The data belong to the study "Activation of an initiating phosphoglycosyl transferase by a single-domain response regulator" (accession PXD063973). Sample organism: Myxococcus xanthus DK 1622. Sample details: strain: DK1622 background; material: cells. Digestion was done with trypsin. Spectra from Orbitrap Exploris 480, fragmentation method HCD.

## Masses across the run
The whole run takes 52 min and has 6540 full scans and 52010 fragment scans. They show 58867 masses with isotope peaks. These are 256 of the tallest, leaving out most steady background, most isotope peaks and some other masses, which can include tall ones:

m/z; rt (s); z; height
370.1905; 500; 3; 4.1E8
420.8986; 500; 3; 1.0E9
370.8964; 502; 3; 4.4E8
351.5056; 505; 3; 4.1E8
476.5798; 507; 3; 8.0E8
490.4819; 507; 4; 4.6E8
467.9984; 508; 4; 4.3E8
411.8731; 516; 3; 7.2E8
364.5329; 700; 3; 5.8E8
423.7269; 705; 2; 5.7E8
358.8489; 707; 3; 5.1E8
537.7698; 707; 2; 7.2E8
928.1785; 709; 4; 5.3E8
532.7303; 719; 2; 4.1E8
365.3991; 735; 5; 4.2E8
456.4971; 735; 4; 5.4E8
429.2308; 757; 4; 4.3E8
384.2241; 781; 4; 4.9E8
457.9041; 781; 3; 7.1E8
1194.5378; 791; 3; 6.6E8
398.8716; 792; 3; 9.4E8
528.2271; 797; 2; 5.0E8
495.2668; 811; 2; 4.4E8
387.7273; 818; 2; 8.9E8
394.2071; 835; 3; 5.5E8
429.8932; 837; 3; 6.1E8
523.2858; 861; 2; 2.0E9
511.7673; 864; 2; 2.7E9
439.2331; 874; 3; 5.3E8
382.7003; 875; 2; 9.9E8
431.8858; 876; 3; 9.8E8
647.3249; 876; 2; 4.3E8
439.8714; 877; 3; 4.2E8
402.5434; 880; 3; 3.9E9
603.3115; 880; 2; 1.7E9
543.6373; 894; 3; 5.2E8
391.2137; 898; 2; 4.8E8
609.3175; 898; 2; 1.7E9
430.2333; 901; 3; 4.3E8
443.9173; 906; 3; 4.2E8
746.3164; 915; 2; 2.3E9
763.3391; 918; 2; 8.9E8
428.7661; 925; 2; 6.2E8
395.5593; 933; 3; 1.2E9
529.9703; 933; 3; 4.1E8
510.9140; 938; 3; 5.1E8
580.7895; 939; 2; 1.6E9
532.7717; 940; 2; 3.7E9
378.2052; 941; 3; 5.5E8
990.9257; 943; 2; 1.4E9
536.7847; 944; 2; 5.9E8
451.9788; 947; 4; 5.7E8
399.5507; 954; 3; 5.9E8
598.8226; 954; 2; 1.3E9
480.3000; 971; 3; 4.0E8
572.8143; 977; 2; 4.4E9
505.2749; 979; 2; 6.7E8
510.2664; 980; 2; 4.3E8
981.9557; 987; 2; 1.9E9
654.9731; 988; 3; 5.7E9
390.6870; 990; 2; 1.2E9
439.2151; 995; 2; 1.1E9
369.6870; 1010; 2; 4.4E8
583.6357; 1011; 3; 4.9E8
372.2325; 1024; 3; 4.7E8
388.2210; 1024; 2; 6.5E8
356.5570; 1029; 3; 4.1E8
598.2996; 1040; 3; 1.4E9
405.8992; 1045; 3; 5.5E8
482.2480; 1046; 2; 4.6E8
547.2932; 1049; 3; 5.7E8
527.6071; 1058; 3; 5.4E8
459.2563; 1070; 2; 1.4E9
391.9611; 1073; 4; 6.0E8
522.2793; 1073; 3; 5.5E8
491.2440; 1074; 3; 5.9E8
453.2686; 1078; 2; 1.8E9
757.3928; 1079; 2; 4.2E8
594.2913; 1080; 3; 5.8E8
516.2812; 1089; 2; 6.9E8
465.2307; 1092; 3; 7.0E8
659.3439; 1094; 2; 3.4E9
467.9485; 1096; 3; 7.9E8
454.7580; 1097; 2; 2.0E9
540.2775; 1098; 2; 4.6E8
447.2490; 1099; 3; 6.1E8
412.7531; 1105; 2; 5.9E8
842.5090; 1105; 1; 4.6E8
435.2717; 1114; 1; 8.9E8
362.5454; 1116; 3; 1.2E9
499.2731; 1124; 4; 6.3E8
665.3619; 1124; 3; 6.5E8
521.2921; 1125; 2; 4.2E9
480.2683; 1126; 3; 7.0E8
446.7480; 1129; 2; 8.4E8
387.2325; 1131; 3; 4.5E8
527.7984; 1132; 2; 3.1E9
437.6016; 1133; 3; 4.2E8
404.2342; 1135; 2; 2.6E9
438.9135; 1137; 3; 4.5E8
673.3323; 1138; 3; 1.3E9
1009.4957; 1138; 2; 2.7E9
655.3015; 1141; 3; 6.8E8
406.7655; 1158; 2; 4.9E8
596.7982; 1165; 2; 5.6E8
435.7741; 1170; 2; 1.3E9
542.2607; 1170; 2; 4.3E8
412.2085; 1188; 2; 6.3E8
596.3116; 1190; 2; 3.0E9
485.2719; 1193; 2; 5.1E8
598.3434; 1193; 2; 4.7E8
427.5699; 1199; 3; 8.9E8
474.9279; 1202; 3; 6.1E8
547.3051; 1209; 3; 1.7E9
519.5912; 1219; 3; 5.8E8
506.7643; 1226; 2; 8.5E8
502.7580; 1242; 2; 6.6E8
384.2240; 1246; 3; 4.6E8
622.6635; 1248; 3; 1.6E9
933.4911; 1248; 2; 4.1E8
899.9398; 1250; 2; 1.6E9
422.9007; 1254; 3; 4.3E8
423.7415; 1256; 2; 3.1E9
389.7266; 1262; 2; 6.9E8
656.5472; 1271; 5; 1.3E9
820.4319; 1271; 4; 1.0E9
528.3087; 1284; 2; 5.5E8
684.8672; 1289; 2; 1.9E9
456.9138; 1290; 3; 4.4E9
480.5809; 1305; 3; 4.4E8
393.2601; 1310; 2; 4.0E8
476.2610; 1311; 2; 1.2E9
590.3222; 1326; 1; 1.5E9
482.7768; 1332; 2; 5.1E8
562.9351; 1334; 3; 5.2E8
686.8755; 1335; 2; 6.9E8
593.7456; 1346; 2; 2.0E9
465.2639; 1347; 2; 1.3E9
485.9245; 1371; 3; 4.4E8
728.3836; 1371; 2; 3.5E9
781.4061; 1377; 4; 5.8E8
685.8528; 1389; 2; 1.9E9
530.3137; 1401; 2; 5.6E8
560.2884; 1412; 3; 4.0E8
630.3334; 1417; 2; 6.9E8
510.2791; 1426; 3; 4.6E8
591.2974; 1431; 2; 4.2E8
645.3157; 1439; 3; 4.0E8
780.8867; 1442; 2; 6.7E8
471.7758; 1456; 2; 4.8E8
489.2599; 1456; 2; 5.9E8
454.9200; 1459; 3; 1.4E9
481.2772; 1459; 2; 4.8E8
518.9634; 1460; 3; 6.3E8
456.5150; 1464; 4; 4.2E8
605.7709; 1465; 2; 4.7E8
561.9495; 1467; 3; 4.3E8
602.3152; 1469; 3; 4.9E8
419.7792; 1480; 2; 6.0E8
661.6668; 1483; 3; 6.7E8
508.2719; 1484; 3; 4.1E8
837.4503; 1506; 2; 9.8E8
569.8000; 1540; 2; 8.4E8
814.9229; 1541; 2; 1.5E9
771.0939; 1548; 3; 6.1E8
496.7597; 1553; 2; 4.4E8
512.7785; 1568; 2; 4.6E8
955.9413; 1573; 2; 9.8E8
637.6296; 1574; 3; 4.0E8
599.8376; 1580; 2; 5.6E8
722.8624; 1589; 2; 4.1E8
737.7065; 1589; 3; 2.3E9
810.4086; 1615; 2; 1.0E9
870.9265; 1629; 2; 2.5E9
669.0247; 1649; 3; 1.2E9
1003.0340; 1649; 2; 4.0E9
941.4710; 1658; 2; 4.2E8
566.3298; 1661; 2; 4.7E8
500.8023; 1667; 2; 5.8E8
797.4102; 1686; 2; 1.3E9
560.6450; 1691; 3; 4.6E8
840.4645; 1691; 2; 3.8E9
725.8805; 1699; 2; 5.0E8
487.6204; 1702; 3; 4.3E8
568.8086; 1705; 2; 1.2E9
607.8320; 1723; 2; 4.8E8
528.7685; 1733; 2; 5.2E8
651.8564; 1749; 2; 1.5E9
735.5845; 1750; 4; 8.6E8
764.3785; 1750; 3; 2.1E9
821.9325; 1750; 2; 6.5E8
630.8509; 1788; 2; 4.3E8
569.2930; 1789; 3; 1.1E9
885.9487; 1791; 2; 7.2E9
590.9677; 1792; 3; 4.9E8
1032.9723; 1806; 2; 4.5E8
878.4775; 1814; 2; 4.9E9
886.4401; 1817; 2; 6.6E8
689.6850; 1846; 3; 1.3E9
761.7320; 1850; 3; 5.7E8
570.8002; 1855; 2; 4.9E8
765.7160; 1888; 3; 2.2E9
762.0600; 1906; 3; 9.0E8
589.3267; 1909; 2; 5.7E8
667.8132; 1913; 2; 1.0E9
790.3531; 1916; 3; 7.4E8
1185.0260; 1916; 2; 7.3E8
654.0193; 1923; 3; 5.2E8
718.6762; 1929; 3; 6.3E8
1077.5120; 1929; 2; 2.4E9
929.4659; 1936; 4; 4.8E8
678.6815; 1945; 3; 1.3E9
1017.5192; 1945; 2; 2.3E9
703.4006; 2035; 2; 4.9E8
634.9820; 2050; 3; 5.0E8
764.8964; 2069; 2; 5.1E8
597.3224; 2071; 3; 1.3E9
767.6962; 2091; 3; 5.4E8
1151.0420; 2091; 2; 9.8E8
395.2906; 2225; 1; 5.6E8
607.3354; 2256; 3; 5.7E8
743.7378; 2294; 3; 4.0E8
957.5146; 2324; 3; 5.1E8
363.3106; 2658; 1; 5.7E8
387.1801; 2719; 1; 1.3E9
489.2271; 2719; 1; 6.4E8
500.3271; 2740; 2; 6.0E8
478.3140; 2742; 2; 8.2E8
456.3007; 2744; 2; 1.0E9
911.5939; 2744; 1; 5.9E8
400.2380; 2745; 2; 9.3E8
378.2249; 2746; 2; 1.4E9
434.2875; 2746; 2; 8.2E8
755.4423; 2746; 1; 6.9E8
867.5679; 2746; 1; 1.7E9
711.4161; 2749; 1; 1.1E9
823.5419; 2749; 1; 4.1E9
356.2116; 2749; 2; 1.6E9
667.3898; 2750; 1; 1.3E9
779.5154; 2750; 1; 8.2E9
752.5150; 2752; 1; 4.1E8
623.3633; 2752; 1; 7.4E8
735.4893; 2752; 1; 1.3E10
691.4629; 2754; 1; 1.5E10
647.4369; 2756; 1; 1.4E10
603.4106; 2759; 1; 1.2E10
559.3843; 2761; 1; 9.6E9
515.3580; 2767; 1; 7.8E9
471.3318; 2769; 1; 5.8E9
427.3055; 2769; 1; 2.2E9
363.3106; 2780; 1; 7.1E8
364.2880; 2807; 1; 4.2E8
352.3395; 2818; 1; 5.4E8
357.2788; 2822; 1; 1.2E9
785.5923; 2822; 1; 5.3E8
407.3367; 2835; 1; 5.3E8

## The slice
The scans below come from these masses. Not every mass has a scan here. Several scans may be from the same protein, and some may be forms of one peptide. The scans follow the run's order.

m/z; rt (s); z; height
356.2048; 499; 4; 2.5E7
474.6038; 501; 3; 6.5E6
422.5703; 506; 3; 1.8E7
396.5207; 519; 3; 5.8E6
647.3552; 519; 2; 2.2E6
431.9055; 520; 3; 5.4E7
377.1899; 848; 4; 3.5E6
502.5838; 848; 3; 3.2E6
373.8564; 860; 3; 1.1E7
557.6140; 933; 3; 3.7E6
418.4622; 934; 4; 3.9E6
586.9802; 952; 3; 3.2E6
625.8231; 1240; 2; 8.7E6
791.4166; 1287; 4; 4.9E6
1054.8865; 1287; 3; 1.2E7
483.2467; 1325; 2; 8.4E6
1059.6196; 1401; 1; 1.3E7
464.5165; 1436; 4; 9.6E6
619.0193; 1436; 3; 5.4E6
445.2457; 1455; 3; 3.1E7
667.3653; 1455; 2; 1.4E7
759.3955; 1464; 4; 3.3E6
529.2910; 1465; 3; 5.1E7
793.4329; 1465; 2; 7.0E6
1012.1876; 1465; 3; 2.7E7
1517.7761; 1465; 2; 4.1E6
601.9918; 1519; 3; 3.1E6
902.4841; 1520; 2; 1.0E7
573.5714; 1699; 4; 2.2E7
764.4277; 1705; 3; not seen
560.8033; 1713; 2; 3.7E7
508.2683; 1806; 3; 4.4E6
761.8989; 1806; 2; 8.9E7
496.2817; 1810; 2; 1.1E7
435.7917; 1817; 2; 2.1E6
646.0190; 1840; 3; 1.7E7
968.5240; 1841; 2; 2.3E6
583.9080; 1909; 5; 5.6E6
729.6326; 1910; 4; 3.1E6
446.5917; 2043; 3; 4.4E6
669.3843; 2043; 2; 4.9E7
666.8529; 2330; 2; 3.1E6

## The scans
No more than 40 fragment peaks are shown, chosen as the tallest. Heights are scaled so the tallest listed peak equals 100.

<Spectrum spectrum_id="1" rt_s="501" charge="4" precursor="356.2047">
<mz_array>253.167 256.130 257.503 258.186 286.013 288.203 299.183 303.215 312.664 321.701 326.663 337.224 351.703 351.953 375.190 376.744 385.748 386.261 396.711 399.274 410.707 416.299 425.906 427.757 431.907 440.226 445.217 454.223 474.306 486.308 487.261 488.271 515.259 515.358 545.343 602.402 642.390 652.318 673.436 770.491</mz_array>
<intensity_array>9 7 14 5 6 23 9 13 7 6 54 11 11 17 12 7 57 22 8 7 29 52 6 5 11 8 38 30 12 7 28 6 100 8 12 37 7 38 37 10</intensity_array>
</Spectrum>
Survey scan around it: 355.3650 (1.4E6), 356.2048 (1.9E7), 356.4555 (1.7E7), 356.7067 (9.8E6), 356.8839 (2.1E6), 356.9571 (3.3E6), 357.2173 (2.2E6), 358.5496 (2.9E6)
Sequence: RAASEHPASVLRK
Confidence in the match: 99%
Identified fragments:
- internal PAS, 256.13
- y7³⁺, 257.50
- y4²⁺, 258.19
- b3, 299.18
- y2, 303.22
- b6²⁺, 326.66
- y6²⁺, 337.22
- precursor-H2O⁴⁺, 351.70
- precursor-NH3⁴⁺, 351.95
- b7²⁺, 375.19
- y7-H2O²⁺, 376.74
- y7²⁺, 385.75
- y3-NH3, 399.27
- b8²⁺, 410.71
- y3, 416.30
- b12³⁺, 425.91
- b9-H2O²⁺, 445.22
- b9²⁺, 454.22
- a5, 487.26
- b5, 515.26
- y5, 602.40
- b6, 652.32
- y6, 673.44
- y7, 770.49

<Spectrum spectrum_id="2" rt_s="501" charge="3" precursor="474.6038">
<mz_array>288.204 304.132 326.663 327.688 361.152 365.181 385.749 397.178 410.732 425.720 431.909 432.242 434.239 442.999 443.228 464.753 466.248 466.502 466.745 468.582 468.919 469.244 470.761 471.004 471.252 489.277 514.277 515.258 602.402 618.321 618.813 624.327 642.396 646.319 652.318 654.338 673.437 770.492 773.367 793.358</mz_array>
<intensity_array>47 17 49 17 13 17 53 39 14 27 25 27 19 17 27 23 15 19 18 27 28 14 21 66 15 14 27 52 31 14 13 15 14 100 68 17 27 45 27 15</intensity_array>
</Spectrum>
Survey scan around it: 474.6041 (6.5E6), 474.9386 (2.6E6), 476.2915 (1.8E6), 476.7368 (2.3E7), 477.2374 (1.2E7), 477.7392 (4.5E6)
Same neutral mass as scan 1, at another charge and at about the same time. Recurring here: that scan's b5, b6, b6²⁺, y5, y6, y7 and y7²⁺.
Sequence: RAASEHPASVLRK
Confidence in the match: 90%
Identified fragments:
- b6²⁺, 326.66
- y7²⁺, 385.75
- b5, 515.26
- y5, 602.40
- a6, 624.33
- b6, 652.32
- y6, 673.44
- y7, 770.49

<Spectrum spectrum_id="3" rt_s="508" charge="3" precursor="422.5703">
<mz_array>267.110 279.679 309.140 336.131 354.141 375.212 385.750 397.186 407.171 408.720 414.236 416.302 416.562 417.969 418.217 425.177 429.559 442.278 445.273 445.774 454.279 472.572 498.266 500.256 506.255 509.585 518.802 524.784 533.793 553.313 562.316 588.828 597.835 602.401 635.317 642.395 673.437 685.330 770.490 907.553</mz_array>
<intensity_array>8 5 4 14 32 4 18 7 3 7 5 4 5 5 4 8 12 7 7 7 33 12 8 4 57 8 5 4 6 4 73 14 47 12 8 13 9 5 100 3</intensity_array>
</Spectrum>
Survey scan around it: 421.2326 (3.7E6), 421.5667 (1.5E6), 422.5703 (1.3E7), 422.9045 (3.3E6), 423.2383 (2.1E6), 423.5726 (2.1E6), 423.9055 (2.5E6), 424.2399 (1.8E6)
Relative to scan 2, this peptide measures about 156.10 Da lighter. The peaks in common include that scan's y5, y6, y7 and y7²⁺.
Sequence: AASEHPASVLRK
Confidence in the match: 99%
Identified fragments:
- internal EH, 267.11
- internal SEH-H2O, 336.13
- internal SEH, 354.14
- y10³⁺, 375.21
- y7²⁺, 385.75
- y3, 416.30
- internal ASEH, 425.18
- y8-H2O²⁺, 445.27
- y8-H2O²⁺ M+1, 445.77
- y8²⁺, 454.28
- y9²⁺, 518.80
- y10-H2O²⁺, 553.31
- y10²⁺, 562.32
- y11-H2O²⁺, 588.83
- y11²⁺, 597.84
- y5, 602.40
- y6, 673.44
- y7, 770.49
- y8, 907.55

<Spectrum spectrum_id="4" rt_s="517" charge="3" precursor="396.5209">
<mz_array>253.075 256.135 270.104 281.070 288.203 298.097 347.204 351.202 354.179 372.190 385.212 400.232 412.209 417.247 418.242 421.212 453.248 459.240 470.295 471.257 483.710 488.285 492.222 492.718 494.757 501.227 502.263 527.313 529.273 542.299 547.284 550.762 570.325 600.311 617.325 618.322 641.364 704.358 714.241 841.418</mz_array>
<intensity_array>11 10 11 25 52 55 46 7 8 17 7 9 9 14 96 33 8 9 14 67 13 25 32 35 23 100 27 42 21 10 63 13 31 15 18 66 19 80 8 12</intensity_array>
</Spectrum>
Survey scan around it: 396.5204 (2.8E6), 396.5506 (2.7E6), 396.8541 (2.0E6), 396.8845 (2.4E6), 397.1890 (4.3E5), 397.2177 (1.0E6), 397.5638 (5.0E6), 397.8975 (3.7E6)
Sequence: SVC[Carbamidomethyl]HSEAELR
Confidence in the match: 99%
Identified fragments:
- internal C[Carbamidomethyl]H-CO, 270.10
- y2, 288.20
- internal C[Carbamidomethyl]H, 298.10
- y7-H2O²⁺, 412.21
- y3, 417.25
- y7²⁺, 421.21
- y4-NH3, 471.26
- y4, 488.29
- y8-H2O²⁺, 492.22
- y8-NH3²⁺, 492.72
- y8²⁺, 501.23
- y9²⁺, 550.76
- y5, 617.33
- y6, 704.36
- y7, 841.42
Looks chimeric with: NKEVVAEATAR [z=3] - y3 347.20, b3 372.19, y4 418.24, y5 547.28, b5 570.33, y6 618.32, b6 641.36

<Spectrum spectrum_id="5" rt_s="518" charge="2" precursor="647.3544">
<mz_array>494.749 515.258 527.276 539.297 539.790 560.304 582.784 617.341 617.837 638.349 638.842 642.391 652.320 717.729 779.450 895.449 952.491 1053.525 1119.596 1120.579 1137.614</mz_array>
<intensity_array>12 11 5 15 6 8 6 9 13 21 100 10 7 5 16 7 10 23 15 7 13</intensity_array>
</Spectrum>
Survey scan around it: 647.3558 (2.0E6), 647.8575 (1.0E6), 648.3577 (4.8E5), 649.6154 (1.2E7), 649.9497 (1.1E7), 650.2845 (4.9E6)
Compared with scan 2, this peptide measures about 128.10 Da lighter. Recurring here: that scan's b5 and b6. Shifted by that mass: scan 2's y7 to 642.39 (y6 here).
Sequence: RAASEHPASVLR
Confidence in the match: 90%
Identified fragments:
- b10-H2O²⁺, 494.75
- b5, 515.26
- b11²⁺, 560.30
- precursor-H2O²⁺, 638.35
- precursor-NH3²⁺, 638.84
- y6, 642.39
- b6, 652.32
- y7, 779.45
- b11, 1119.60
- y11-NH3, 1120.58
- y11, 1137.61

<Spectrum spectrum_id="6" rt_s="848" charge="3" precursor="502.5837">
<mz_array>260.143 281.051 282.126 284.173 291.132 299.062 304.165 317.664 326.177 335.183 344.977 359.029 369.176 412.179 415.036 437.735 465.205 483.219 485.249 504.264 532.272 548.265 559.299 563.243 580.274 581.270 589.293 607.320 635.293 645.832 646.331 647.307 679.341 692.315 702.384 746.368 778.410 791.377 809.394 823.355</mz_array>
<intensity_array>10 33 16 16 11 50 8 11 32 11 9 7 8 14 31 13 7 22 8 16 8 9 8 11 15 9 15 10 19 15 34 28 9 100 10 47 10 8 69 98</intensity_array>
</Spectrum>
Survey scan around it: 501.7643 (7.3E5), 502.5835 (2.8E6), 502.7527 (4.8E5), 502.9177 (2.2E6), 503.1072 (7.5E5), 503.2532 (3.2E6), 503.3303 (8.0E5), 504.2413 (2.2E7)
Sequence: EEKNPVYSFQHK
Confidence in the match: 90%
Identified fragments:
- y2, 284.17
- b5-NH3²⁺, 291.13
- b3-H2O, 369.18
- b4-H2O, 483.22
- y4, 559.30
- b5-H2O, 580.27
- y5, 646.33
- b6-H2O, 679.34
- y6-H2O, 791.38
- y6, 809.39

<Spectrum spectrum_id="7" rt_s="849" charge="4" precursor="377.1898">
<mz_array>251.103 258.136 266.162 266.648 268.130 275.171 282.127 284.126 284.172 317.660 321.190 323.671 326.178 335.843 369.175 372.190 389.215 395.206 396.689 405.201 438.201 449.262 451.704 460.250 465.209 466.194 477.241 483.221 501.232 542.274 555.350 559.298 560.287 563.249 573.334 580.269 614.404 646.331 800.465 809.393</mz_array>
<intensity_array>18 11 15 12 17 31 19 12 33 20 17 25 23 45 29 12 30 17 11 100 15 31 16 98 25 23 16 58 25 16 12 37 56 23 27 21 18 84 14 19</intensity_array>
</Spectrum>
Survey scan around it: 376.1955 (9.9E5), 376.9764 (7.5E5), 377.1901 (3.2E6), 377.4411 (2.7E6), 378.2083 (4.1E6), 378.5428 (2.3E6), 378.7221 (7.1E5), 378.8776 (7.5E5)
The same neutral mass as scan 6, at another charge and at about the same time. Shared peaks include scan 6's y2, y4, y5 and y6.
Sequence: EEKNPVYSFQHK
Confidence in the match: 99%
Identified fragments:
- internal YS, 251.10
- y2-H2O, 266.16
- y2, 284.17
- y5²⁺, 323.67
- y8³⁺, 335.84
- b3-H2O, 369.18
- internal EKN, 372.19
- y3-NH3, 395.21
- y6-NH3²⁺, 396.69
- y6²⁺, 405.20
- b4-H2O, 483.22
- b4, 501.23
- y4-NH3, 542.27
- y4, 559.30
- y9²⁺, 560.29
- b5-H2O, 580.27
- y5, 646.33
- y6, 809.39

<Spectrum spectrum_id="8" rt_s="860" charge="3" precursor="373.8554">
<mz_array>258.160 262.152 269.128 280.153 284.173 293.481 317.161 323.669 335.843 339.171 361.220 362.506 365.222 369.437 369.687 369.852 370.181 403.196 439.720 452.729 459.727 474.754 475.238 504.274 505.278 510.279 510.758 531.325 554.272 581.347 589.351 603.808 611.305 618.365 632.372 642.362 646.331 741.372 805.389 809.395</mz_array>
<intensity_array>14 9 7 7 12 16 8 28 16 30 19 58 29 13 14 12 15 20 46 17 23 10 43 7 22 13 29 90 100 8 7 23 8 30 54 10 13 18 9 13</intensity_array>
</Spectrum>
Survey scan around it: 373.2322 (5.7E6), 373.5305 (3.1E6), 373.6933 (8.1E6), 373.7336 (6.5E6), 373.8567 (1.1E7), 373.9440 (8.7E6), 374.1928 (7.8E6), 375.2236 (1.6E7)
Compared with scan 6, this peptide measures about 386.18 Da lighter. Recurring here: that scan's y2, y5 and y6.
Sequence: NPVYSFQHK
Confidence in the match: 90%
Identified fragments:
- y4²⁺, 280.15
- y2, 284.17
- y5²⁺, 323.67
- y8³⁺, 335.84
- y5, 646.33
- y6, 809.40

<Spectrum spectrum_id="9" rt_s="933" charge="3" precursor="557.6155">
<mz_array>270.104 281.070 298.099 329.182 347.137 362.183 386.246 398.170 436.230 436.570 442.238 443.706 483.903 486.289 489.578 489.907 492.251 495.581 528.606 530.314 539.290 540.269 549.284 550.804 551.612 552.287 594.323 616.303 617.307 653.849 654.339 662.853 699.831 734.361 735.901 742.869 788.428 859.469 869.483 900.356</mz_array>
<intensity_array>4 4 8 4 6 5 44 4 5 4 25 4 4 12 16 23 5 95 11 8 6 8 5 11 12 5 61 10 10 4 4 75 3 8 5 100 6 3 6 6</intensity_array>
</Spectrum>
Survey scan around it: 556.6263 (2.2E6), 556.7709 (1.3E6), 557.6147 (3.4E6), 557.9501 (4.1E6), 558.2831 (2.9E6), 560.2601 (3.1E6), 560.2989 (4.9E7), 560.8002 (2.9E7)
Sequence: SVC[Carbamidomethyl]HSEAELREVVR
Confidence in the match: 90%
Identified fragments:
- internal C[Carbamidomethyl]H-CO, 270.10
- internal C[Carbamidomethyl]H, 298.10
- b3, 347.14
- y6²⁺, 386.25
- y11³⁺, 442.24
- y8²⁺, 486.29
- y12³⁺, 495.58
- y13³⁺, 528.61
- y9²⁺, 550.80
- precursor-H2O³⁺, 551.61
- y10²⁺, 594.32
- y11-H2O²⁺, 653.85
- y11-NH3²⁺, 654.34
- y11²⁺, 662.85
- y12-NH3²⁺, 734.36
- y12²⁺, 742.87
- b8, 900.36

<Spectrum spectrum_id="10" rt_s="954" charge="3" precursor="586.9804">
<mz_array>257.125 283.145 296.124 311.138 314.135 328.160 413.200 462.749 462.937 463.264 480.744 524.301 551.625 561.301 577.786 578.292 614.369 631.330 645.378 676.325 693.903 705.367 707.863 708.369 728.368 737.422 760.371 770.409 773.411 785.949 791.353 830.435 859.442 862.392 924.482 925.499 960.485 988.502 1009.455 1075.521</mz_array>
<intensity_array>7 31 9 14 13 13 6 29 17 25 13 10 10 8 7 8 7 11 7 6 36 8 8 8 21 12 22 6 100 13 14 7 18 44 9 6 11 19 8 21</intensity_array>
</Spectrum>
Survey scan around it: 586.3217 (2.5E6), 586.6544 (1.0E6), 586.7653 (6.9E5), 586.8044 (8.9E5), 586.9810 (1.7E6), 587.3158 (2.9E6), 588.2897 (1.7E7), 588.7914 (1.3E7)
Sequence: NVPARPAPDAPRPSGGSL
Confidence in the match: 60%
Competing matches: anything else, 40%
Identified fragments:
- b14-NH3²⁺, 705.37
- y8, 770.41
- y16²⁺, 773.41

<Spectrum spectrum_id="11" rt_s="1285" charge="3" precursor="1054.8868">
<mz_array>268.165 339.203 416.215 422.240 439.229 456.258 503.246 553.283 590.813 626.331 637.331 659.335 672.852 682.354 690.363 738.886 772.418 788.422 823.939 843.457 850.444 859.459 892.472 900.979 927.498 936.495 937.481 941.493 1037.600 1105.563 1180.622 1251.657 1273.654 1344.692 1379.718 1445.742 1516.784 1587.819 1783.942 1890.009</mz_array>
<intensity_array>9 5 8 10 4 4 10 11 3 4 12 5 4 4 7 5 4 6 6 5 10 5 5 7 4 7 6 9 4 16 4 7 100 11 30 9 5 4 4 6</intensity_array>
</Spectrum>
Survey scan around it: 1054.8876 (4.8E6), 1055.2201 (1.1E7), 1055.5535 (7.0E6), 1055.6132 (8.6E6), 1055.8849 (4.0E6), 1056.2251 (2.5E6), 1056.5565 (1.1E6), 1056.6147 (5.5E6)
Sequence: KSVPLEEGTPAAAQPVAATAPAPASPAPEPSPR
Confidence in the match: 90%
Identified fragments:
- internal PVA, 268.17
- internal PVAA, 339.20
- y4-NH3, 439.23
- y4, 456.26
- y11²⁺, 553.28
- b12²⁺, 590.81
- b13²⁺, 626.33
- y13²⁺, 637.33
- y14²⁺, 672.85
- y6, 682.35
- b14²⁺, 690.36
- b15²⁺, 738.89
- b16²⁺, 788.42
- b17²⁺, 823.94
- y8, 850.44
- b18²⁺, 859.46
- y19²⁺, 892.47
- b19-H2O²⁺, 900.98
- b20-H2O²⁺, 936.50
- y9, 937.48
- b9, 941.49
- y11, 1105.56
- b12, 1180.62
- b13, 1251.66
- y13, 1273.65
- y14, 1344.69
- b14, 1379.72
- y15, 1445.74
- y16, 1516.78
- y17, 1587.82
- y19, 1783.94
- b20, 1890.01

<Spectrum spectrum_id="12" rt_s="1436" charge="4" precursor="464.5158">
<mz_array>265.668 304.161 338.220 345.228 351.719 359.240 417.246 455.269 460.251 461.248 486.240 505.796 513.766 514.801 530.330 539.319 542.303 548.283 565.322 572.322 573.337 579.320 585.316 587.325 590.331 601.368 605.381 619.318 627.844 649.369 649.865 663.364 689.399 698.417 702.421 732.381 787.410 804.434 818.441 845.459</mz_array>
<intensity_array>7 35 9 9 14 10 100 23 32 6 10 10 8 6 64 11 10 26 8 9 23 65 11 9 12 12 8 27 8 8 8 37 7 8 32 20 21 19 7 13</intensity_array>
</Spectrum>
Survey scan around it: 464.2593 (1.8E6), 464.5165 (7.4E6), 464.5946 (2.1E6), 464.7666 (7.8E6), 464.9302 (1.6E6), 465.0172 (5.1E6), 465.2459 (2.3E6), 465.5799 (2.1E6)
Sequence: IRYDAPAKLEPALLER
Confidence in the match: 99%
Identified fragments:
- y4²⁺, 265.67
- y2, 304.16
- y3, 417.25
- b9-H2O²⁺, 505.80
- b9²⁺, 514.80
- y4, 530.33
- internal PAKLE, 539.32
- b4, 548.28
- b10²⁺, 579.32
- y5, 601.37
- b5, 619.32
- b11²⁺, 627.84
- b12²⁺, 663.36
- y6, 698.42
- b7, 787.41

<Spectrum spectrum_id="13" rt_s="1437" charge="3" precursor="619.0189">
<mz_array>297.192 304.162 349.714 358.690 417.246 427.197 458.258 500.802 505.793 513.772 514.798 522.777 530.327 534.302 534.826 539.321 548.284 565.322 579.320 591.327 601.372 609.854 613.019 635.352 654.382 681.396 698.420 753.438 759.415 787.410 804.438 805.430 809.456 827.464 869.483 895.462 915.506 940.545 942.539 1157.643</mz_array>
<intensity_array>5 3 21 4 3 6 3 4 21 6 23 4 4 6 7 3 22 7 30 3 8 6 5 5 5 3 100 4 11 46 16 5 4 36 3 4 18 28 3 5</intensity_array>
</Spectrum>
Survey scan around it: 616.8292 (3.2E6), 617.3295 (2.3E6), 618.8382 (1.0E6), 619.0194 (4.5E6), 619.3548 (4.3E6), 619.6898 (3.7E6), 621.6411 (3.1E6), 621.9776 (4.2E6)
The same neutral mass as scan 12, in a different charge state and at about the same time. The peaks in common include scan 12's b7, b9²⁺, b10²⁺, y2, y3, y4, y5 and y6.
Sequence: IRYDAPAKLEPALLER
Confidence in the match: 99%
Identified fragments:
- internal PAK, 297.19
- y2, 304.16
- y6²⁺, 349.71
- b6²⁺, 358.69
- y3, 417.25
- b8²⁺, 458.26
- b9-H2O²⁺, 505.79
- b9²⁺, 514.80
- y4, 530.33
- y9²⁺, 534.83
- internal PAKLE, 539.32
- b4, 548.28
- b10²⁺, 579.32
- y5, 601.37
- precursor-H2O³⁺, 613.02
- y12²⁺, 654.38
- y6-NH3, 681.40
- y6, 698.42
- a7, 759.42
- b7, 787.41
- y7-H2O, 809.46
- y7, 827.46
- b8, 915.51
- y8, 940.55
- b10, 1157.64

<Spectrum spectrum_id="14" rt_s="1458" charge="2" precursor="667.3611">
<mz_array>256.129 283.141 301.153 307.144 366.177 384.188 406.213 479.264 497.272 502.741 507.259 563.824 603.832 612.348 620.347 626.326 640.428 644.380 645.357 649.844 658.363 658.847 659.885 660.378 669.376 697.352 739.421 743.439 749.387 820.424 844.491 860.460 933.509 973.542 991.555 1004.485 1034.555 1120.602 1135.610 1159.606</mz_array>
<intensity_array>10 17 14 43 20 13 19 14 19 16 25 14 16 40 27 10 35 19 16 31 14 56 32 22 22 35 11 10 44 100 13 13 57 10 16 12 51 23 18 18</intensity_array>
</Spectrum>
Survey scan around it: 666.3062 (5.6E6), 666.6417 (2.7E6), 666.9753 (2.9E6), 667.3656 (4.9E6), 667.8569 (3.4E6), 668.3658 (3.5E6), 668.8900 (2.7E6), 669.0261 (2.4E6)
Sequence: GREFTVGLLGER
Confidence in the match: 90%
Identified fragments:
- precursor-H2O²⁺, 658.36
- precursor-NH3²⁺, 658.85
- y7, 743.44
- y8, 844.49
- b8, 860.46
- b9, 973.54
- y9, 991.56
- y10, 1120.60
- b11, 1159.61

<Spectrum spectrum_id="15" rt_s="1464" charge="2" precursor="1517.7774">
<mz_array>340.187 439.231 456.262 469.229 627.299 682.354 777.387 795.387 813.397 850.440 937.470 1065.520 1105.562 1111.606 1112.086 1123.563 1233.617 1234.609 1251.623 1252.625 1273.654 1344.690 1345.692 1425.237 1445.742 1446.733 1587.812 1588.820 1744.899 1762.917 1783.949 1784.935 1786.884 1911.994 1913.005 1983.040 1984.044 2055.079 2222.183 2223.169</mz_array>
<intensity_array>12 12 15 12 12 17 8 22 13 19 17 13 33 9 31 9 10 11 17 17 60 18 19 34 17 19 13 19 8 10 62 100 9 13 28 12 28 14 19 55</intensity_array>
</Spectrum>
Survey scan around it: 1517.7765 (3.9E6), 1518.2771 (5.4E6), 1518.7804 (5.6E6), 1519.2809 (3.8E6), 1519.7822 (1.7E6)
Relative to scan 11, the neutral mass is about 128.10 Da lighter. The peaks in common include that scan's y8, y9, y11, y13, y14, y15, y17 and y19. Shifted by that mass: that scan's b9 to 813.40 (b8 here), b13 to 1123.56 (b12 here), b14 to 1251.62 (b13 here).
Sequence: SVPLEEGTPAAAQPVAATAPAPASPAPEPSPR
Confidence in the match: 90%
Identified fragments:
- internal PLE, 340.19
- y4-NH3, 439.23
- y4, 456.26
- internal PLEE, 469.23
- internal PLEEGT, 627.30
- y6, 682.35
- b8-H2O, 795.39
- b8, 813.40
- y8, 850.44
- y9, 937.47
- y11, 1105.56
- b12, 1123.56
- b13-H2O, 1233.62
- b13-NH3, 1234.61
- b13, 1251.62
- b13 M+1, 1252.63
- y13, 1273.65
- y14, 1344.69
- y14 M+1, 1345.69
- y15, 1445.74
- y17, 1587.81
- y17 M+1, 1588.82
- b19-NH3, 1744.90
- y19, 1783.95
- y20, 1911.99
- y20 M+1, 1913.01
- y21, 1983.04
- y24, 2222.18

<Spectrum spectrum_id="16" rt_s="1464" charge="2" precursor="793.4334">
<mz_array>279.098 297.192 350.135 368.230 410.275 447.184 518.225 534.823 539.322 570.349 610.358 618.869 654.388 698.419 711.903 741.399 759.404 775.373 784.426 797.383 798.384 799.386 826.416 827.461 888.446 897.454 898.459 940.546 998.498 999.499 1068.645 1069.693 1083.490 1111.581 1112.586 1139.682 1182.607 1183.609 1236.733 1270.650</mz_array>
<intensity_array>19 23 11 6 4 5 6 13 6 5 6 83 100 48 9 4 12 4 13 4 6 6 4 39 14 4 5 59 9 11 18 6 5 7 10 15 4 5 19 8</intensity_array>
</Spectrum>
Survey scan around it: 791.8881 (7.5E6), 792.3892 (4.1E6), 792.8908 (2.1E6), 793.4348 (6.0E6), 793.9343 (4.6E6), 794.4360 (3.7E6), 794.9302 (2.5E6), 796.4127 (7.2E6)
Relative to scan 12, the neutral mass is about 269.18 Da lighter. The peaks in common include that scan's y6. Moved by the same mass: scan 12's b4 to 279.10 (b2 here), b5 to 350.14 (b3 here), b7 to 518.23 (b5 here).
Sequence: YDAPAKLEPALLER
Confidence in the match: 99%
Identified fragments:
- b2, 279.10
- internal PAK, 297.19
- b3, 350.14
- internal APAK, 368.23
- internal PAKL, 410.28
- b4, 447.18
- b5, 518.23
- y9²⁺, 534.82
- internal PAKLE, 539.32
- y11-NH3²⁺, 610.36
- y11²⁺, 618.87
- y12²⁺, 654.39
- y6, 698.42
- y13²⁺, 711.90
- b7-H2O, 741.40
- b7, 759.40
- precursor-H2O²⁺, 784.43
- y7, 827.46
- b8, 888.45
- y8, 940.55
- y9, 1068.65
- y10, 1139.68
- y11, 1236.73

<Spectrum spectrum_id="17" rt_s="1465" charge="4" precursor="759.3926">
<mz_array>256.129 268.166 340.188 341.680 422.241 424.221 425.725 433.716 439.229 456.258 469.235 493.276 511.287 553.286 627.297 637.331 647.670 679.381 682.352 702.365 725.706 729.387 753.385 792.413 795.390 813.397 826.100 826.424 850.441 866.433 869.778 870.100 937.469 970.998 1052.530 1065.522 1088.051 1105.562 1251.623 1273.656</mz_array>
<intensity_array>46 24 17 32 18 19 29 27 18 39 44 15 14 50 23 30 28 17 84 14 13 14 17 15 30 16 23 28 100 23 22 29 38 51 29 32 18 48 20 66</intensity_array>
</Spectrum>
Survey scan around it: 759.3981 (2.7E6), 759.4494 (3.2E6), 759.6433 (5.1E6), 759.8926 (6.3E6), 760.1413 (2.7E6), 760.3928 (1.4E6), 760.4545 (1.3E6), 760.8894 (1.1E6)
Same neutral mass as scan 15, at another charge and at about the same time. Recurring here: that scan's b8, b13, y4, y6, y8, y9, y11 and y13.
Sequence: SVPLEEGTPAAAQPVAATAPAPASPAPEPSPR
Confidence in the match: 90%
Identified fragments:
- internal GTP, 256.13
- internal PVA, 268.17
- internal PLE, 340.19
- y6²⁺, 341.68
- internal PAPAS, 424.22
- y8²⁺, 425.73
- y4-NH3, 439.23
- y4, 456.26
- y9²⁺, 469.24
- internal PVAATA, 511.29
- y11²⁺, 553.29
- internal PLEEGT, 627.30
- y13²⁺, 637.33
- y6, 682.35
- y7, 753.39
- b8-H2O, 795.39
- b8, 813.40
- y8, 850.44
- y9, 937.47
- b11, 1052.53
- y11, 1105.56
- b13, 1251.62
- y13, 1273.66

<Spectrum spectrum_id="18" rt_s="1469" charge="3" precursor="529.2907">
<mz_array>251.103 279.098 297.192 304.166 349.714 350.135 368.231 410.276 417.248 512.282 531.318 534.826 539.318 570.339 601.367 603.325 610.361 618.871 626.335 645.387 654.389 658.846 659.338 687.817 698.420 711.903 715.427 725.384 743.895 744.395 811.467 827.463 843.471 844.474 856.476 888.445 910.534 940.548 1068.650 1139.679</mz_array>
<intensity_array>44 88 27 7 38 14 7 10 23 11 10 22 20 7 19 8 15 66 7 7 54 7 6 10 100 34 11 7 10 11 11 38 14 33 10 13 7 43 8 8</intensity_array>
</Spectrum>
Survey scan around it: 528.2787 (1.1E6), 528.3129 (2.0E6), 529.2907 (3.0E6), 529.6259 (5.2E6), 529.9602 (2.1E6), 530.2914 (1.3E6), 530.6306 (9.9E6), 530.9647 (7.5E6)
The same neutral mass as scan 16, at another charge and at about the same time. Recurring here: scan 16's y7, y8, y9, y9²⁺, y10, y11²⁺, y12²⁺ and y13²⁺.
Sequence: YDAPAKLEPALLER
Confidence in the match: 99%
Identified fragments:
- a2, 251.10
- b2, 279.10
- internal PAK, 297.19
- y6²⁺, 349.71
- b3, 350.14
- internal APAK, 368.23
- internal PAKL, 410.28
- y3, 417.25
- y9²⁺, 534.83
- internal PAKLE, 539.32
- y10²⁺, 570.34
- y5, 601.37
- y11-NH3²⁺, 610.36
- y11²⁺, 618.87
- y12-H2O²⁺, 645.39
- y12²⁺, 654.39
- y6, 698.42
- y13²⁺, 711.90
- y7, 827.46
- b8, 888.45
- y8, 940.55
- y9, 1068.65
- y10, 1139.68

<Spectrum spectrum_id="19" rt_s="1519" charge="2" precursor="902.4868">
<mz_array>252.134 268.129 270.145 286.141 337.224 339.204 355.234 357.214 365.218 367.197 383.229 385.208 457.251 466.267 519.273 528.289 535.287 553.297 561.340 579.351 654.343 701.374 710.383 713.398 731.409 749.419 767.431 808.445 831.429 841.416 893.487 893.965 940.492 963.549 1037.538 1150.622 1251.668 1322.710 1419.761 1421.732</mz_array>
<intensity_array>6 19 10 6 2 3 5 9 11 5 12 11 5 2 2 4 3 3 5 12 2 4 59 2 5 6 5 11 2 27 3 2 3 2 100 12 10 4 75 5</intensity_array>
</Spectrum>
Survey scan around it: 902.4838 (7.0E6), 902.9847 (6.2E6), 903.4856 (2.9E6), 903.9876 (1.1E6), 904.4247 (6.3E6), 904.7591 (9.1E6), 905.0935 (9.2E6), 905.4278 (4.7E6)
Sequence: STPVPATLPVPSEAPANR
Confidence in the match: 99%
Identified fragments:
- internal PAT-H2O, 252.13
- b3-H2O, 268.13
- internal PAT, 270.15
- b3, 286.14
- a4, 357.21
- internal PVPA, 365.22
- b4-H2O, 367.20
- internal PATL, 383.23
- b4, 385.21
- y4, 457.25
- internal PVPAT, 466.27
- y10²⁺, 519.27
- y5, 528.29
- b6-H2O, 535.29
- b6, 553.30
- internal PVPATL, 579.35
- b7, 654.34
- y14-H2O²⁺, 701.37
- y14²⁺, 710.38
- b8-H2O, 749.42
- b8, 767.43
- y16²⁺, 808.45
- y8, 841.42
- precursor-H2O²⁺, 893.49
- precursor-NH3²⁺, 893.97
- y9, 940.49
- b10, 963.55
- y10, 1037.54
- y11, 1150.62
- y12, 1251.67
- y13, 1322.71
- y14, 1419.76

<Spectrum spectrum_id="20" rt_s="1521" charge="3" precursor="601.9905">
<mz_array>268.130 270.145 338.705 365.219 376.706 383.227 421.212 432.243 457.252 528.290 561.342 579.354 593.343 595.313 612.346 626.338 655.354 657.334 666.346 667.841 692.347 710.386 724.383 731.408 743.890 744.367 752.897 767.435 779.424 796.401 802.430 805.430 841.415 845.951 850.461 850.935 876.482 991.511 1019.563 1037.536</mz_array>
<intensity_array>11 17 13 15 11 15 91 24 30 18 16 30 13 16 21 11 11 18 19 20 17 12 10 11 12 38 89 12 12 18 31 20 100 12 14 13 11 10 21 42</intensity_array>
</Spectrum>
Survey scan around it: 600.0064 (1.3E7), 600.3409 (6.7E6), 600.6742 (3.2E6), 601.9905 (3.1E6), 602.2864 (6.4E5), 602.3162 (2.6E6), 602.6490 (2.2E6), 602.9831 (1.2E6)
Same neutral mass as scan 19, at another charge and at about the same time. Recurring here: scan 19's b8, y4, y5, y8, y10 and y14²⁺.
Sequence: STPVPATLPVPSEAPANR
Confidence in the match: 90%
Identified fragments:
- b3-H2O, 268.13
- internal PAT, 270.15
- internal PVPA, 365.22
- internal PATL, 383.23
- y8²⁺, 421.21
- y4, 457.25
- y5, 528.29
- internal PVPATL, 579.35
- y12²⁺, 626.34
- y6, 657.33
- y14²⁺, 710.39
- y7, 744.37
- b8, 767.44
- y8, 841.42
- y17-NH3²⁺, 850.46
- y10, 1037.54
Looks chimeric with: RIVNEPTAAALAYGLDK [z=3] - y4 432.24, y5 595.31, b5 612.35, y6 666.35

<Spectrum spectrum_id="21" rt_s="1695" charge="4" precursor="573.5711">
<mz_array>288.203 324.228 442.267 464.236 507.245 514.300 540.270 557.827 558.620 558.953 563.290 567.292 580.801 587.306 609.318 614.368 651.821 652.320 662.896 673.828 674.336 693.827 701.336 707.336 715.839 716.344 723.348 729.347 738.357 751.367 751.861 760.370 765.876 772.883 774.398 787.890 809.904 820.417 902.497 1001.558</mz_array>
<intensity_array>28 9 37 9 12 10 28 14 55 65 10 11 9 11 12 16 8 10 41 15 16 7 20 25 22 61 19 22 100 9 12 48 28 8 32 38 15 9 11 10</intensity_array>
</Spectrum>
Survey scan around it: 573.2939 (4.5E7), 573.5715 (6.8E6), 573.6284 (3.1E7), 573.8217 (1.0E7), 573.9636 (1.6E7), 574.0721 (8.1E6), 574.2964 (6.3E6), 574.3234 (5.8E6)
Sequence: LNKEFTSFPLIVKPVAEGSSK
Confidence in the match: 90%
Identified fragments:
- internal PLI, 324.23
- y13³⁺, 442.27
- y5, 507.25
- y11²⁺, 557.83
- b10-NH3²⁺, 580.80
- y12²⁺, 614.37
- y13²⁺, 662.90
- y8, 774.40
- b7, 820.42
- y9, 902.50
- y10, 1001.56

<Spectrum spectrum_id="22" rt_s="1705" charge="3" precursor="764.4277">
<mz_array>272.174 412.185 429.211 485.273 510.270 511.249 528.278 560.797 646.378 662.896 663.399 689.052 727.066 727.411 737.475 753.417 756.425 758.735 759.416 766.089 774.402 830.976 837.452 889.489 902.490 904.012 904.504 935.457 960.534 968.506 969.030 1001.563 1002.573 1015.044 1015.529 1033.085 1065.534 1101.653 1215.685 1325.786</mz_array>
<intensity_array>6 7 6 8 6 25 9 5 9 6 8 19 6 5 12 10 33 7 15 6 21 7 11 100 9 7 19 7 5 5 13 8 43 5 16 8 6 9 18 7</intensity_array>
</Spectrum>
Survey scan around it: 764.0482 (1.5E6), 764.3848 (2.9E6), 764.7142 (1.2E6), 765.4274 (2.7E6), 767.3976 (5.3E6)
Same neutral mass as scan 21, in a different charge state and at about the same time. The peaks in common include scan 21's y8, y9, y10 and y13²⁺.
Sequence: LNKEFTSFPLIVKPVAEGSSK
Confidence in the match: 90%
Identified fragments:
- b4, 485.27
- y13²⁺, 662.90
- y13²⁺ M+1, 663.40
- y14-H2O²⁺, 727.41
- y8, 774.40
- y9, 902.49
- y17²⁺, 904.01
- y10, 1001.56

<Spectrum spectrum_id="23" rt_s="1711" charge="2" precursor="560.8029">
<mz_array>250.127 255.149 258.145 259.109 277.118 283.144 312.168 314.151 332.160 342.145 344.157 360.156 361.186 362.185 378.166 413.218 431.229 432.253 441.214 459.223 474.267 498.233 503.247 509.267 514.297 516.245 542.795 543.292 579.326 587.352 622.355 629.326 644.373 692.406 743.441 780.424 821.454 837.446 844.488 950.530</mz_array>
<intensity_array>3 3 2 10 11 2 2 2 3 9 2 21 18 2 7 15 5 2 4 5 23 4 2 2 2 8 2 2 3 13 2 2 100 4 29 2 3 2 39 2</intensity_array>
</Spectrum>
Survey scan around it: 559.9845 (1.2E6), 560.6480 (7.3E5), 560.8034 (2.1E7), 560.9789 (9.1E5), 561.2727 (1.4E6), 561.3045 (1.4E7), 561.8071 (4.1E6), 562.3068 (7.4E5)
Sequence: EFTVGLLGER
Confidence in the match: 99%
Identified fragments:
- internal TVG, 258.15
- b2-H2O, 259.11
- b2, 277.12
- y3-NH3, 344.16
- b3-H2O, 360.16
- y3, 361.19
- b3, 378.17
- b4-H2O, 459.22
- y4, 474.27
- b5-H2O, 516.25
- y5, 587.35
- b6-H2O, 629.33
- y6, 644.37
- y7, 743.44
- y8, 844.49

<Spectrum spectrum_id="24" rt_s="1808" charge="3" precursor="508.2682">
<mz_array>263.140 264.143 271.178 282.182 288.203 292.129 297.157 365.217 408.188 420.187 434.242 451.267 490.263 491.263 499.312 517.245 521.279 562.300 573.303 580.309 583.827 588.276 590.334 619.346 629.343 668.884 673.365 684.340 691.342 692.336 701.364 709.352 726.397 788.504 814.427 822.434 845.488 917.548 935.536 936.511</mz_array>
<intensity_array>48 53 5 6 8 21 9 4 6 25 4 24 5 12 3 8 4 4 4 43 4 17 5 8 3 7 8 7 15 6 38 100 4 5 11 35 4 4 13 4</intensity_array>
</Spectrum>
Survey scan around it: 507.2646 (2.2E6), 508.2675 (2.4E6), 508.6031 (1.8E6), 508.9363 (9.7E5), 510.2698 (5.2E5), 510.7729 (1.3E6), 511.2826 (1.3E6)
Sequence: YQQPALIEEYIR
Confidence in the match: 99%
Identified fragments:
- y2-NH3, 271.18
- internal PAL, 282.18
- y2, 288.20
- b2, 292.13
- internal QPA, 297.16
- b3, 420.19
- y3-NH3, 434.24
- y3, 451.27
- b4, 517.25
- y4-H2O, 562.30
- y4, 580.31
- b5, 588.28
- a6, 673.37
- b6-NH3, 684.34
- y5-H2O, 691.34
- y5-NH3, 692.34
- b6, 701.36
- y5, 709.35
- y6, 822.43

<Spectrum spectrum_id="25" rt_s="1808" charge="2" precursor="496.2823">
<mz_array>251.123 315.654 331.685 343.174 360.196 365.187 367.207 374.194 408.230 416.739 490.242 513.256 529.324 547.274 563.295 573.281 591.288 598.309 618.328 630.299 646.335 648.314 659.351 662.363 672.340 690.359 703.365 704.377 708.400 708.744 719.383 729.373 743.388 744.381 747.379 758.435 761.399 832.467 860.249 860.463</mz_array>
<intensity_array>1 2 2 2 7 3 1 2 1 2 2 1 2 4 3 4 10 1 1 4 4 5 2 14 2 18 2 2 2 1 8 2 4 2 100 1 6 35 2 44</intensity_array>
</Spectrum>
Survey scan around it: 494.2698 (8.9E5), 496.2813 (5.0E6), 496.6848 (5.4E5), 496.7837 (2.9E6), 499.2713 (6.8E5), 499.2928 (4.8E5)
Sequence: GREFTVGLL
Confidence in the match: 99%
Identified fragments:
- b3, 343.17
- b7-H2O²⁺, 365.19
- b7²⁺, 374.19
- b4, 490.24
- a5, 563.30
- b5-H2O, 573.28
- b5, 591.29
- a6, 662.36
- b6, 690.36
- a7, 719.38
- b7-H2O, 729.37
- b7, 747.38
- a8, 832.47
- b8, 860.46

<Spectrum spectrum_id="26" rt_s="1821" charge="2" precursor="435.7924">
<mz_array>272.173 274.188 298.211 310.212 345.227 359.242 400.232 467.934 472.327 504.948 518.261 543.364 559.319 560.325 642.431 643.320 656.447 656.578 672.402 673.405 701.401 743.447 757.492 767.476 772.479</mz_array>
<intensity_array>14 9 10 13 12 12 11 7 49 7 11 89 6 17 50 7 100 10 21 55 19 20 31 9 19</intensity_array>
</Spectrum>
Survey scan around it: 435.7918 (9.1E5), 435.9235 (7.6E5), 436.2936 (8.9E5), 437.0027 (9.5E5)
Sequence: LTLALLAR
Confidence in the match: 98%
Identified fragments:
- internal LAL, 298.21
- b3-H2O, 310.21
- y3, 359.24
- y4, 472.33
- y5, 543.36
- y6, 656.45
- y7, 757.49

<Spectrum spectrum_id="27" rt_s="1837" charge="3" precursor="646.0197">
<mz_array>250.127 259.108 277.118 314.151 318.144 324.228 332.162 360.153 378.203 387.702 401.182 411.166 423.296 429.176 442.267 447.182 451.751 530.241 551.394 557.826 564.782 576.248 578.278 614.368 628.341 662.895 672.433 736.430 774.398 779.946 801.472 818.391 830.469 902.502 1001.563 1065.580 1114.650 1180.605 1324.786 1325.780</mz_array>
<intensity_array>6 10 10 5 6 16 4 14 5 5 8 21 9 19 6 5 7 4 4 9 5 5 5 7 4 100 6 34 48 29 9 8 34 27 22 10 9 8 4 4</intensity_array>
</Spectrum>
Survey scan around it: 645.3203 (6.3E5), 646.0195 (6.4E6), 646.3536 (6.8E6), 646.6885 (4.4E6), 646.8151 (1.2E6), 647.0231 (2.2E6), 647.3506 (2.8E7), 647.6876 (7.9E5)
Compared with scan 21, this peptide measures about 355.22 Da lighter. Recurring here: that scan's y8, y9, y10, y11²⁺, y12²⁺ and y13²⁺.
Sequence: EFTSFPLIVKPVAEGSSK
Confidence in the match: 99%
Identified fragments:
- b2-H2O, 259.11
- b2, 277.12
- internal SFP-H2O, 314.15
- internal PLI, 324.23
- internal SFP, 332.16
- b3-H2O, 360.15
- y8²⁺, 387.70
- internal PLIV, 423.30
- y9²⁺, 451.75
- internal PLIVK, 551.39
- y11²⁺, 557.83
- y6, 578.28
- y12²⁺, 614.37
- y13²⁺, 662.90
- y14²⁺, 736.43
- y8, 774.40
- y15²⁺, 779.95
- y16²⁺, 830.47
- y9, 902.50
- y10, 1001.56
- y11, 1114.65
- y13, 1324.79
- y13 M+1, 1325.78

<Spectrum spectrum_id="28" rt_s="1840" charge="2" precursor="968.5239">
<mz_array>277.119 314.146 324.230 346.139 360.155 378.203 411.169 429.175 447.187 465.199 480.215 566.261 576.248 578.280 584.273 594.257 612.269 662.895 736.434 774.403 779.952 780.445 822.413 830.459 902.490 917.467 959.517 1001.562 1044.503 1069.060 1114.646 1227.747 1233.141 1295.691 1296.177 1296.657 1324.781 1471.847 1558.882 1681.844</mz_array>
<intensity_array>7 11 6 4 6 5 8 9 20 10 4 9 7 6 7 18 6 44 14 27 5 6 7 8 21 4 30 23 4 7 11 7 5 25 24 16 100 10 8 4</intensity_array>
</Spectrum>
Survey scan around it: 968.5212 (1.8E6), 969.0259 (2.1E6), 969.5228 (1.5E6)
The same neutral mass as scan 27, in a different charge state and at about the same time. Shared peaks include that scan's y9, y10, y11, y13, y13²⁺, y14²⁺, y15²⁺ and y16²⁺.
Sequence: EFTSFPLIVKPVAEGSSK
Confidence in the match: 99%
Identified fragments:
- b2, 277.12
- internal PLI, 324.23
- b3-H2O, 360.16
- y4, 378.20
- b4-H2O, 447.19
- b4, 465.20
- y6, 578.28
- a5, 584.27
- b5-H2O, 594.26
- b5, 612.27
- y13²⁺, 662.90
- y14²⁺, 736.43
- y8, 774.40
- y15²⁺, 779.95
- b7, 822.41
- y16²⁺, 830.46
- y9, 902.49
- b8-H2O, 917.47
- precursor-H2O²⁺, 959.52
- y10, 1001.56
- y11, 1114.65
- y12, 1227.75
- y13, 1324.78
- y14, 1471.85
- b14, 1558.88

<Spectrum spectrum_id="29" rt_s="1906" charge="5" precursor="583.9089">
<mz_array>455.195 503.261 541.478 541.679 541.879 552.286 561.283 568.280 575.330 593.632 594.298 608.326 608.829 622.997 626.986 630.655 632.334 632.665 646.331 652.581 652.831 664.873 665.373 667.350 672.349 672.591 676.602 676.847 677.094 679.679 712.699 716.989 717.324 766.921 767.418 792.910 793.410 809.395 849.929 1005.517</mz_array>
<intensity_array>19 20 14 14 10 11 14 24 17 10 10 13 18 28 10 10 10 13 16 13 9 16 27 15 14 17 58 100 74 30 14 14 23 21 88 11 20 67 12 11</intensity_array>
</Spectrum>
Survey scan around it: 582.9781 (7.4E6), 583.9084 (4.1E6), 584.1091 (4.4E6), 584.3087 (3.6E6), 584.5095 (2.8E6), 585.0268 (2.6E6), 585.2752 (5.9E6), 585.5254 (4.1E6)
Sequence: VLPPMEIVFLDREEKNPVYSFQHK
Confidence in the match: 90%
Identified fragments:
- internal PPME, 455.20
- y8²⁺, 503.26
- y22⁵⁺, 541.48
- y22⁵⁺ M+1, 541.68
- y22⁵⁺ M+2, 541.88
- internal PPMEI, 568.28
- y15³⁺, 630.66
- y5, 646.33
- b6, 667.35
- y16³⁺, 679.68
- y17³⁺, 712.70
- y19³⁺, 793.41
- y6, 809.40
- y8, 1005.52

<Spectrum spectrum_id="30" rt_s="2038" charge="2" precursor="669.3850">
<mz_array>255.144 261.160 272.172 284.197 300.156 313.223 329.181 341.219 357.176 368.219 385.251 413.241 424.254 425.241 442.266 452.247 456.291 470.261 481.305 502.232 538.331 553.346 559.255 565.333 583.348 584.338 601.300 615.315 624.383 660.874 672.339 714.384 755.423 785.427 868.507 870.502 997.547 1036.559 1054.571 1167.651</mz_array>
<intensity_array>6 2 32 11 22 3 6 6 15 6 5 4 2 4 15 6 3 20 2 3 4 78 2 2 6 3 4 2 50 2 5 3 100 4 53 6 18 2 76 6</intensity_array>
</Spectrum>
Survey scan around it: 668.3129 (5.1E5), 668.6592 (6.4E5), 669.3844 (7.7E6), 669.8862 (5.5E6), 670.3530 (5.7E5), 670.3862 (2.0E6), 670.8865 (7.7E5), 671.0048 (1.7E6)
Sequence: GLIGEIMAPAIPR
Confidence in the match: 99%
Identified fragments:
- y2-NH3, 255.14
- y2, 272.17
- b3, 284.20
- internal IGE, 300.16
- a4, 313.22
- b4, 341.22
- y3, 385.25
- internal LIGE, 413.24
- a5, 442.27
- b5-H2O, 452.25
- y4, 456.29
- b5, 470.26
- y5, 553.35
- b6-H2O, 565.33
- b6, 583.35
- y11²⁺, 584.34
- y6, 624.38
- precursor-NH3²⁺, 660.87
- b7, 714.38
- y7, 755.42
- b8, 785.43
- y8, 868.51
- y9, 997.55
- y10-H2O, 1036.56
- y10, 1054.57
- y11, 1167.65

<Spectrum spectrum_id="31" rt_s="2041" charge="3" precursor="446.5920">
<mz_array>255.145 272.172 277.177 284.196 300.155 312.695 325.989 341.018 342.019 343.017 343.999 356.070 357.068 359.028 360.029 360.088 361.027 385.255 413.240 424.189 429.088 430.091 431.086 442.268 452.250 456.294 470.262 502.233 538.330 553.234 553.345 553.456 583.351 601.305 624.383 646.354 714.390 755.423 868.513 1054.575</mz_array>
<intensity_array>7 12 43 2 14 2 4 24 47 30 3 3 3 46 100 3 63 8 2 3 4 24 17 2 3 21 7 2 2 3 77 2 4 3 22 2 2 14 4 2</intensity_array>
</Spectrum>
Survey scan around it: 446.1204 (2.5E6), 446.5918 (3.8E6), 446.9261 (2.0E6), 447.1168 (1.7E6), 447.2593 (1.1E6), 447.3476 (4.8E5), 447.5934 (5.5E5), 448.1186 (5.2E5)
Same neutral mass as scan 30, in a different charge state and at about the same time. Shared peaks include scan 30's y2, y3, y4, y5, y6, y7, y8 and y10.
Sequence: GLIGEIMAPAIPR
Confidence in the match: 99%
Identified fragments:
- y2-NH3, 255.15
- y2, 272.17
- y5²⁺, 277.18
- b3, 284.20
- internal IGE, 300.16
- y6²⁺, 312.70
- y3, 385.26
- internal LIGE, 413.24
- a5, 442.27
- b5-H2O, 452.25
- y4, 456.29
- b5, 470.26
- y5, 553.35
- b6, 583.35
- y6, 624.38
- b7, 714.39
- y7, 755.42
- y8, 868.51
- y10, 1054.58

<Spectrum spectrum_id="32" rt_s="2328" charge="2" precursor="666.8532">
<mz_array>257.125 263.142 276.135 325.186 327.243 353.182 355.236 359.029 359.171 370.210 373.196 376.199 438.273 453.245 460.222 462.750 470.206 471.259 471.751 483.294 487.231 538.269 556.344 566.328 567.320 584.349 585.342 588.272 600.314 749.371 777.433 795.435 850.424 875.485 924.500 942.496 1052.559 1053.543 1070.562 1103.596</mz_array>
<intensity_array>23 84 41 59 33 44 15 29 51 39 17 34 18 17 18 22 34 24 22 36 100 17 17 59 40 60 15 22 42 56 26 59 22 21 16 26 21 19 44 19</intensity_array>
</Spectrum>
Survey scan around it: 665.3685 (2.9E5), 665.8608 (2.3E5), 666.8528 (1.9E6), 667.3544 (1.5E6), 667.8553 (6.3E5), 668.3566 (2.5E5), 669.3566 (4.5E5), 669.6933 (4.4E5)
Sequence: QAGILTPNFQLM
Confidence in the match: 99%
Identified fragments:
- b3, 257.13
- y2, 263.14
- internal FQ, 276.14
- b4-NH3, 353.18
- internal AGIL, 355.24
- internal PNF, 359.17
- b4, 370.21
- internal TPNF, 460.22
- b5, 483.29
- internal PNFQ, 487.23
- y4, 538.27
- a6, 556.34
- b6-H2O, 566.33
- b6-NH3, 567.32
- b6, 584.35
- internal PNFQL, 600.31
- y6, 749.37
- b8-H2O, 777.43
- b8, 795.44
- y7, 850.42
- b9-H2O, 924.50
- b9, 942.50
- b10-H2O, 1052.56
- b10-NH3, 1053.54
- b10, 1070.56

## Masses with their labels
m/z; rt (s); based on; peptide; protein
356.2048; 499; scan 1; RAASEHPASVLRK; D-alanine-D-alanine ligase family protein (Q1D4Z8)
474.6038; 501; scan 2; RAASEHPASVLRK; D-alanine-D-alanine ligase family protein (Q1D4Z8)
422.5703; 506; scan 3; AASEHPASVLRK; D-alanine-D-alanine ligase family protein (Q1D4Z8)
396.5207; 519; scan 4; SVC[Carbamidomethyl]HSEAELR; D-alanine-D-alanine ligase family protein (Q1D4Z8)
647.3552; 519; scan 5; RAASEHPASVLR; D-alanine-D-alanine ligase family protein (Q1D4Z8)
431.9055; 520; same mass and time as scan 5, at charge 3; RAASEHPASVLR; D-alanine-D-alanine ligase family protein (Q1D4Z8)
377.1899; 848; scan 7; EEKNPVYSFQHK; D-alanine-D-alanine ligase family protein (Q1D4Z8)
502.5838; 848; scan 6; EEKNPVYSFQHK; D-alanine-D-alanine ligase family protein (Q1D4Z8)
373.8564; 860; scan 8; NPVYSFQHK; D-alanine-D-alanine ligase family protein (Q1D4Z8)
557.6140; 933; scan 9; SVC[Carbamidomethyl]HSEAELREVVR; D-alanine-D-alanine ligase family protein (Q1D4Z8)
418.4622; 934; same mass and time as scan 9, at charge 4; SVC[Carbamidomethyl]HSEAELREVVR; D-alanine-D-alanine ligase family protein (Q1D4Z8)
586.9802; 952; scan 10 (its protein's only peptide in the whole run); NVPARPAPDAPRPSGGSL (uncertain); Putative zinc-finger domain-containing protein (Q1CXJ8), if the peptide is right (rests on one peptide)
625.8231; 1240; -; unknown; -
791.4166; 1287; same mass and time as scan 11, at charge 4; KSVPLEEGTPAAAQPVAATAPAPASPAPEPSPR; D-alanine-D-alanine ligase family protein (Q1D4Z8)
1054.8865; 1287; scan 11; KSVPLEEGTPAAAQPVAATAPAPASPAPEPSPR; D-alanine-D-alanine ligase family protein (Q1D4Z8)
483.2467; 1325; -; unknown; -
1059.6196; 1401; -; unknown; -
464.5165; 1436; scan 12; IRYDAPAKLEPALLER; D-alanine-D-alanine ligase family protein (Q1D4Z8)
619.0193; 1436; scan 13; IRYDAPAKLEPALLER; D-alanine-D-alanine ligase family protein (Q1D4Z8)
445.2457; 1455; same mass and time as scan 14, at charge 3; GREFTVGLLGER; D-alanine-D-alanine ligase family protein (Q1D4Z8)
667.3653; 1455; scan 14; GREFTVGLLGER; D-alanine-D-alanine ligase family protein (Q1D4Z8)
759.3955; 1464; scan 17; SVPLEEGTPAAAQPVAATAPAPASPAPEPSPR; D-alanine-D-alanine ligase family protein (Q1D4Z8)
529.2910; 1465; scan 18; YDAPAKLEPALLER; D-alanine-D-alanine ligase family protein (Q1D4Z8)
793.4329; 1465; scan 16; YDAPAKLEPALLER; D-alanine-D-alanine ligase family protein (Q1D4Z8)
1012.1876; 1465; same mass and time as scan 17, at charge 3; SVPLEEGTPAAAQPVAATAPAPASPAPEPSPR; D-alanine-D-alanine ligase family protein (Q1D4Z8)
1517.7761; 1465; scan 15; SVPLEEGTPAAAQPVAATAPAPASPAPEPSPR; D-alanine-D-alanine ligase family protein (Q1D4Z8)
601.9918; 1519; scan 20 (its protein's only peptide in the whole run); STPVPATLPVPSEAPANR; glp (rests on one peptide)
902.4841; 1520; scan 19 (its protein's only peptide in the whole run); STPVPATLPVPSEAPANR; glp (rests on one peptide)
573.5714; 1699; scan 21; LNKEFTSFPLIVKPVAEGSSK; D-alanine-D-alanine ligase family protein (Q1D4Z8)
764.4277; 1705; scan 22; LNKEFTSFPLIVKPVAEGSSK; D-alanine-D-alanine ligase family protein (Q1D4Z8)
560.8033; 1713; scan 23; EFTVGLLGER; D-alanine-D-alanine ligase family protein (Q1D4Z8)
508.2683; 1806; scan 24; YQQPALIEEYIR; D-alanine-D-alanine ligase family protein (Q1D4Z8)
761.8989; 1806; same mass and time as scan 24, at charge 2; YQQPALIEEYIR; D-alanine-D-alanine ligase family protein (Q1D4Z8)
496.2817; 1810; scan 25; GREFTVGLL; D-alanine-D-alanine ligase family protein (Q1D4Z8)
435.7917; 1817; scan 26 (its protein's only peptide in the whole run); LTLALLAR; YhaN AAA domain-containing protein (Q1DFZ2) (rests on one peptide)
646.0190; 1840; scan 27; EFTSFPLIVKPVAEGSSK; D-alanine-D-alanine ligase family protein (Q1D4Z8)
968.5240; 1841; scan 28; EFTSFPLIVKPVAEGSSK; D-alanine-D-alanine ligase family protein (Q1D4Z8)
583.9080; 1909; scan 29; VLPPMEIVFLDREEKNPVYSFQHK; D-alanine-D-alanine ligase family protein (Q1D4Z8)
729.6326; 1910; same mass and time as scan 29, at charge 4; VLPPMEIVFLDREEKNPVYSFQHK; D-alanine-D-alanine ligase family protein (Q1D4Z8)
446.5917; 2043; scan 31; GLIGEIMAPAIPR; D-alanine-D-alanine ligase family protein (Q1D4Z8)
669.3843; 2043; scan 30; GLIGEIMAPAIPR; D-alanine-D-alanine ligase family protein (Q1D4Z8)
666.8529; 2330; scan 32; QAGILTPNFQLM; D-alanine-D-alanine ligase family protein (Q1D4Z8)

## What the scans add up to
- Scans 1, 2, 3, 4, 5, 6, 7, 8, 9, 11, 12, 13, 14, 15, 16, 17, 18, 21, 22, 23, 24, 25, 27, 28, 29, 30, 31 and 32: 20 peptides of D-alanine-D-alanine ligase family protein (MXAN_4097, Q1D4Z8). These scans cover residues 464-475, 482-502, 508-521, 527-550, 554-577, 584-599, 660-672 and 680-724 of its 729 residues.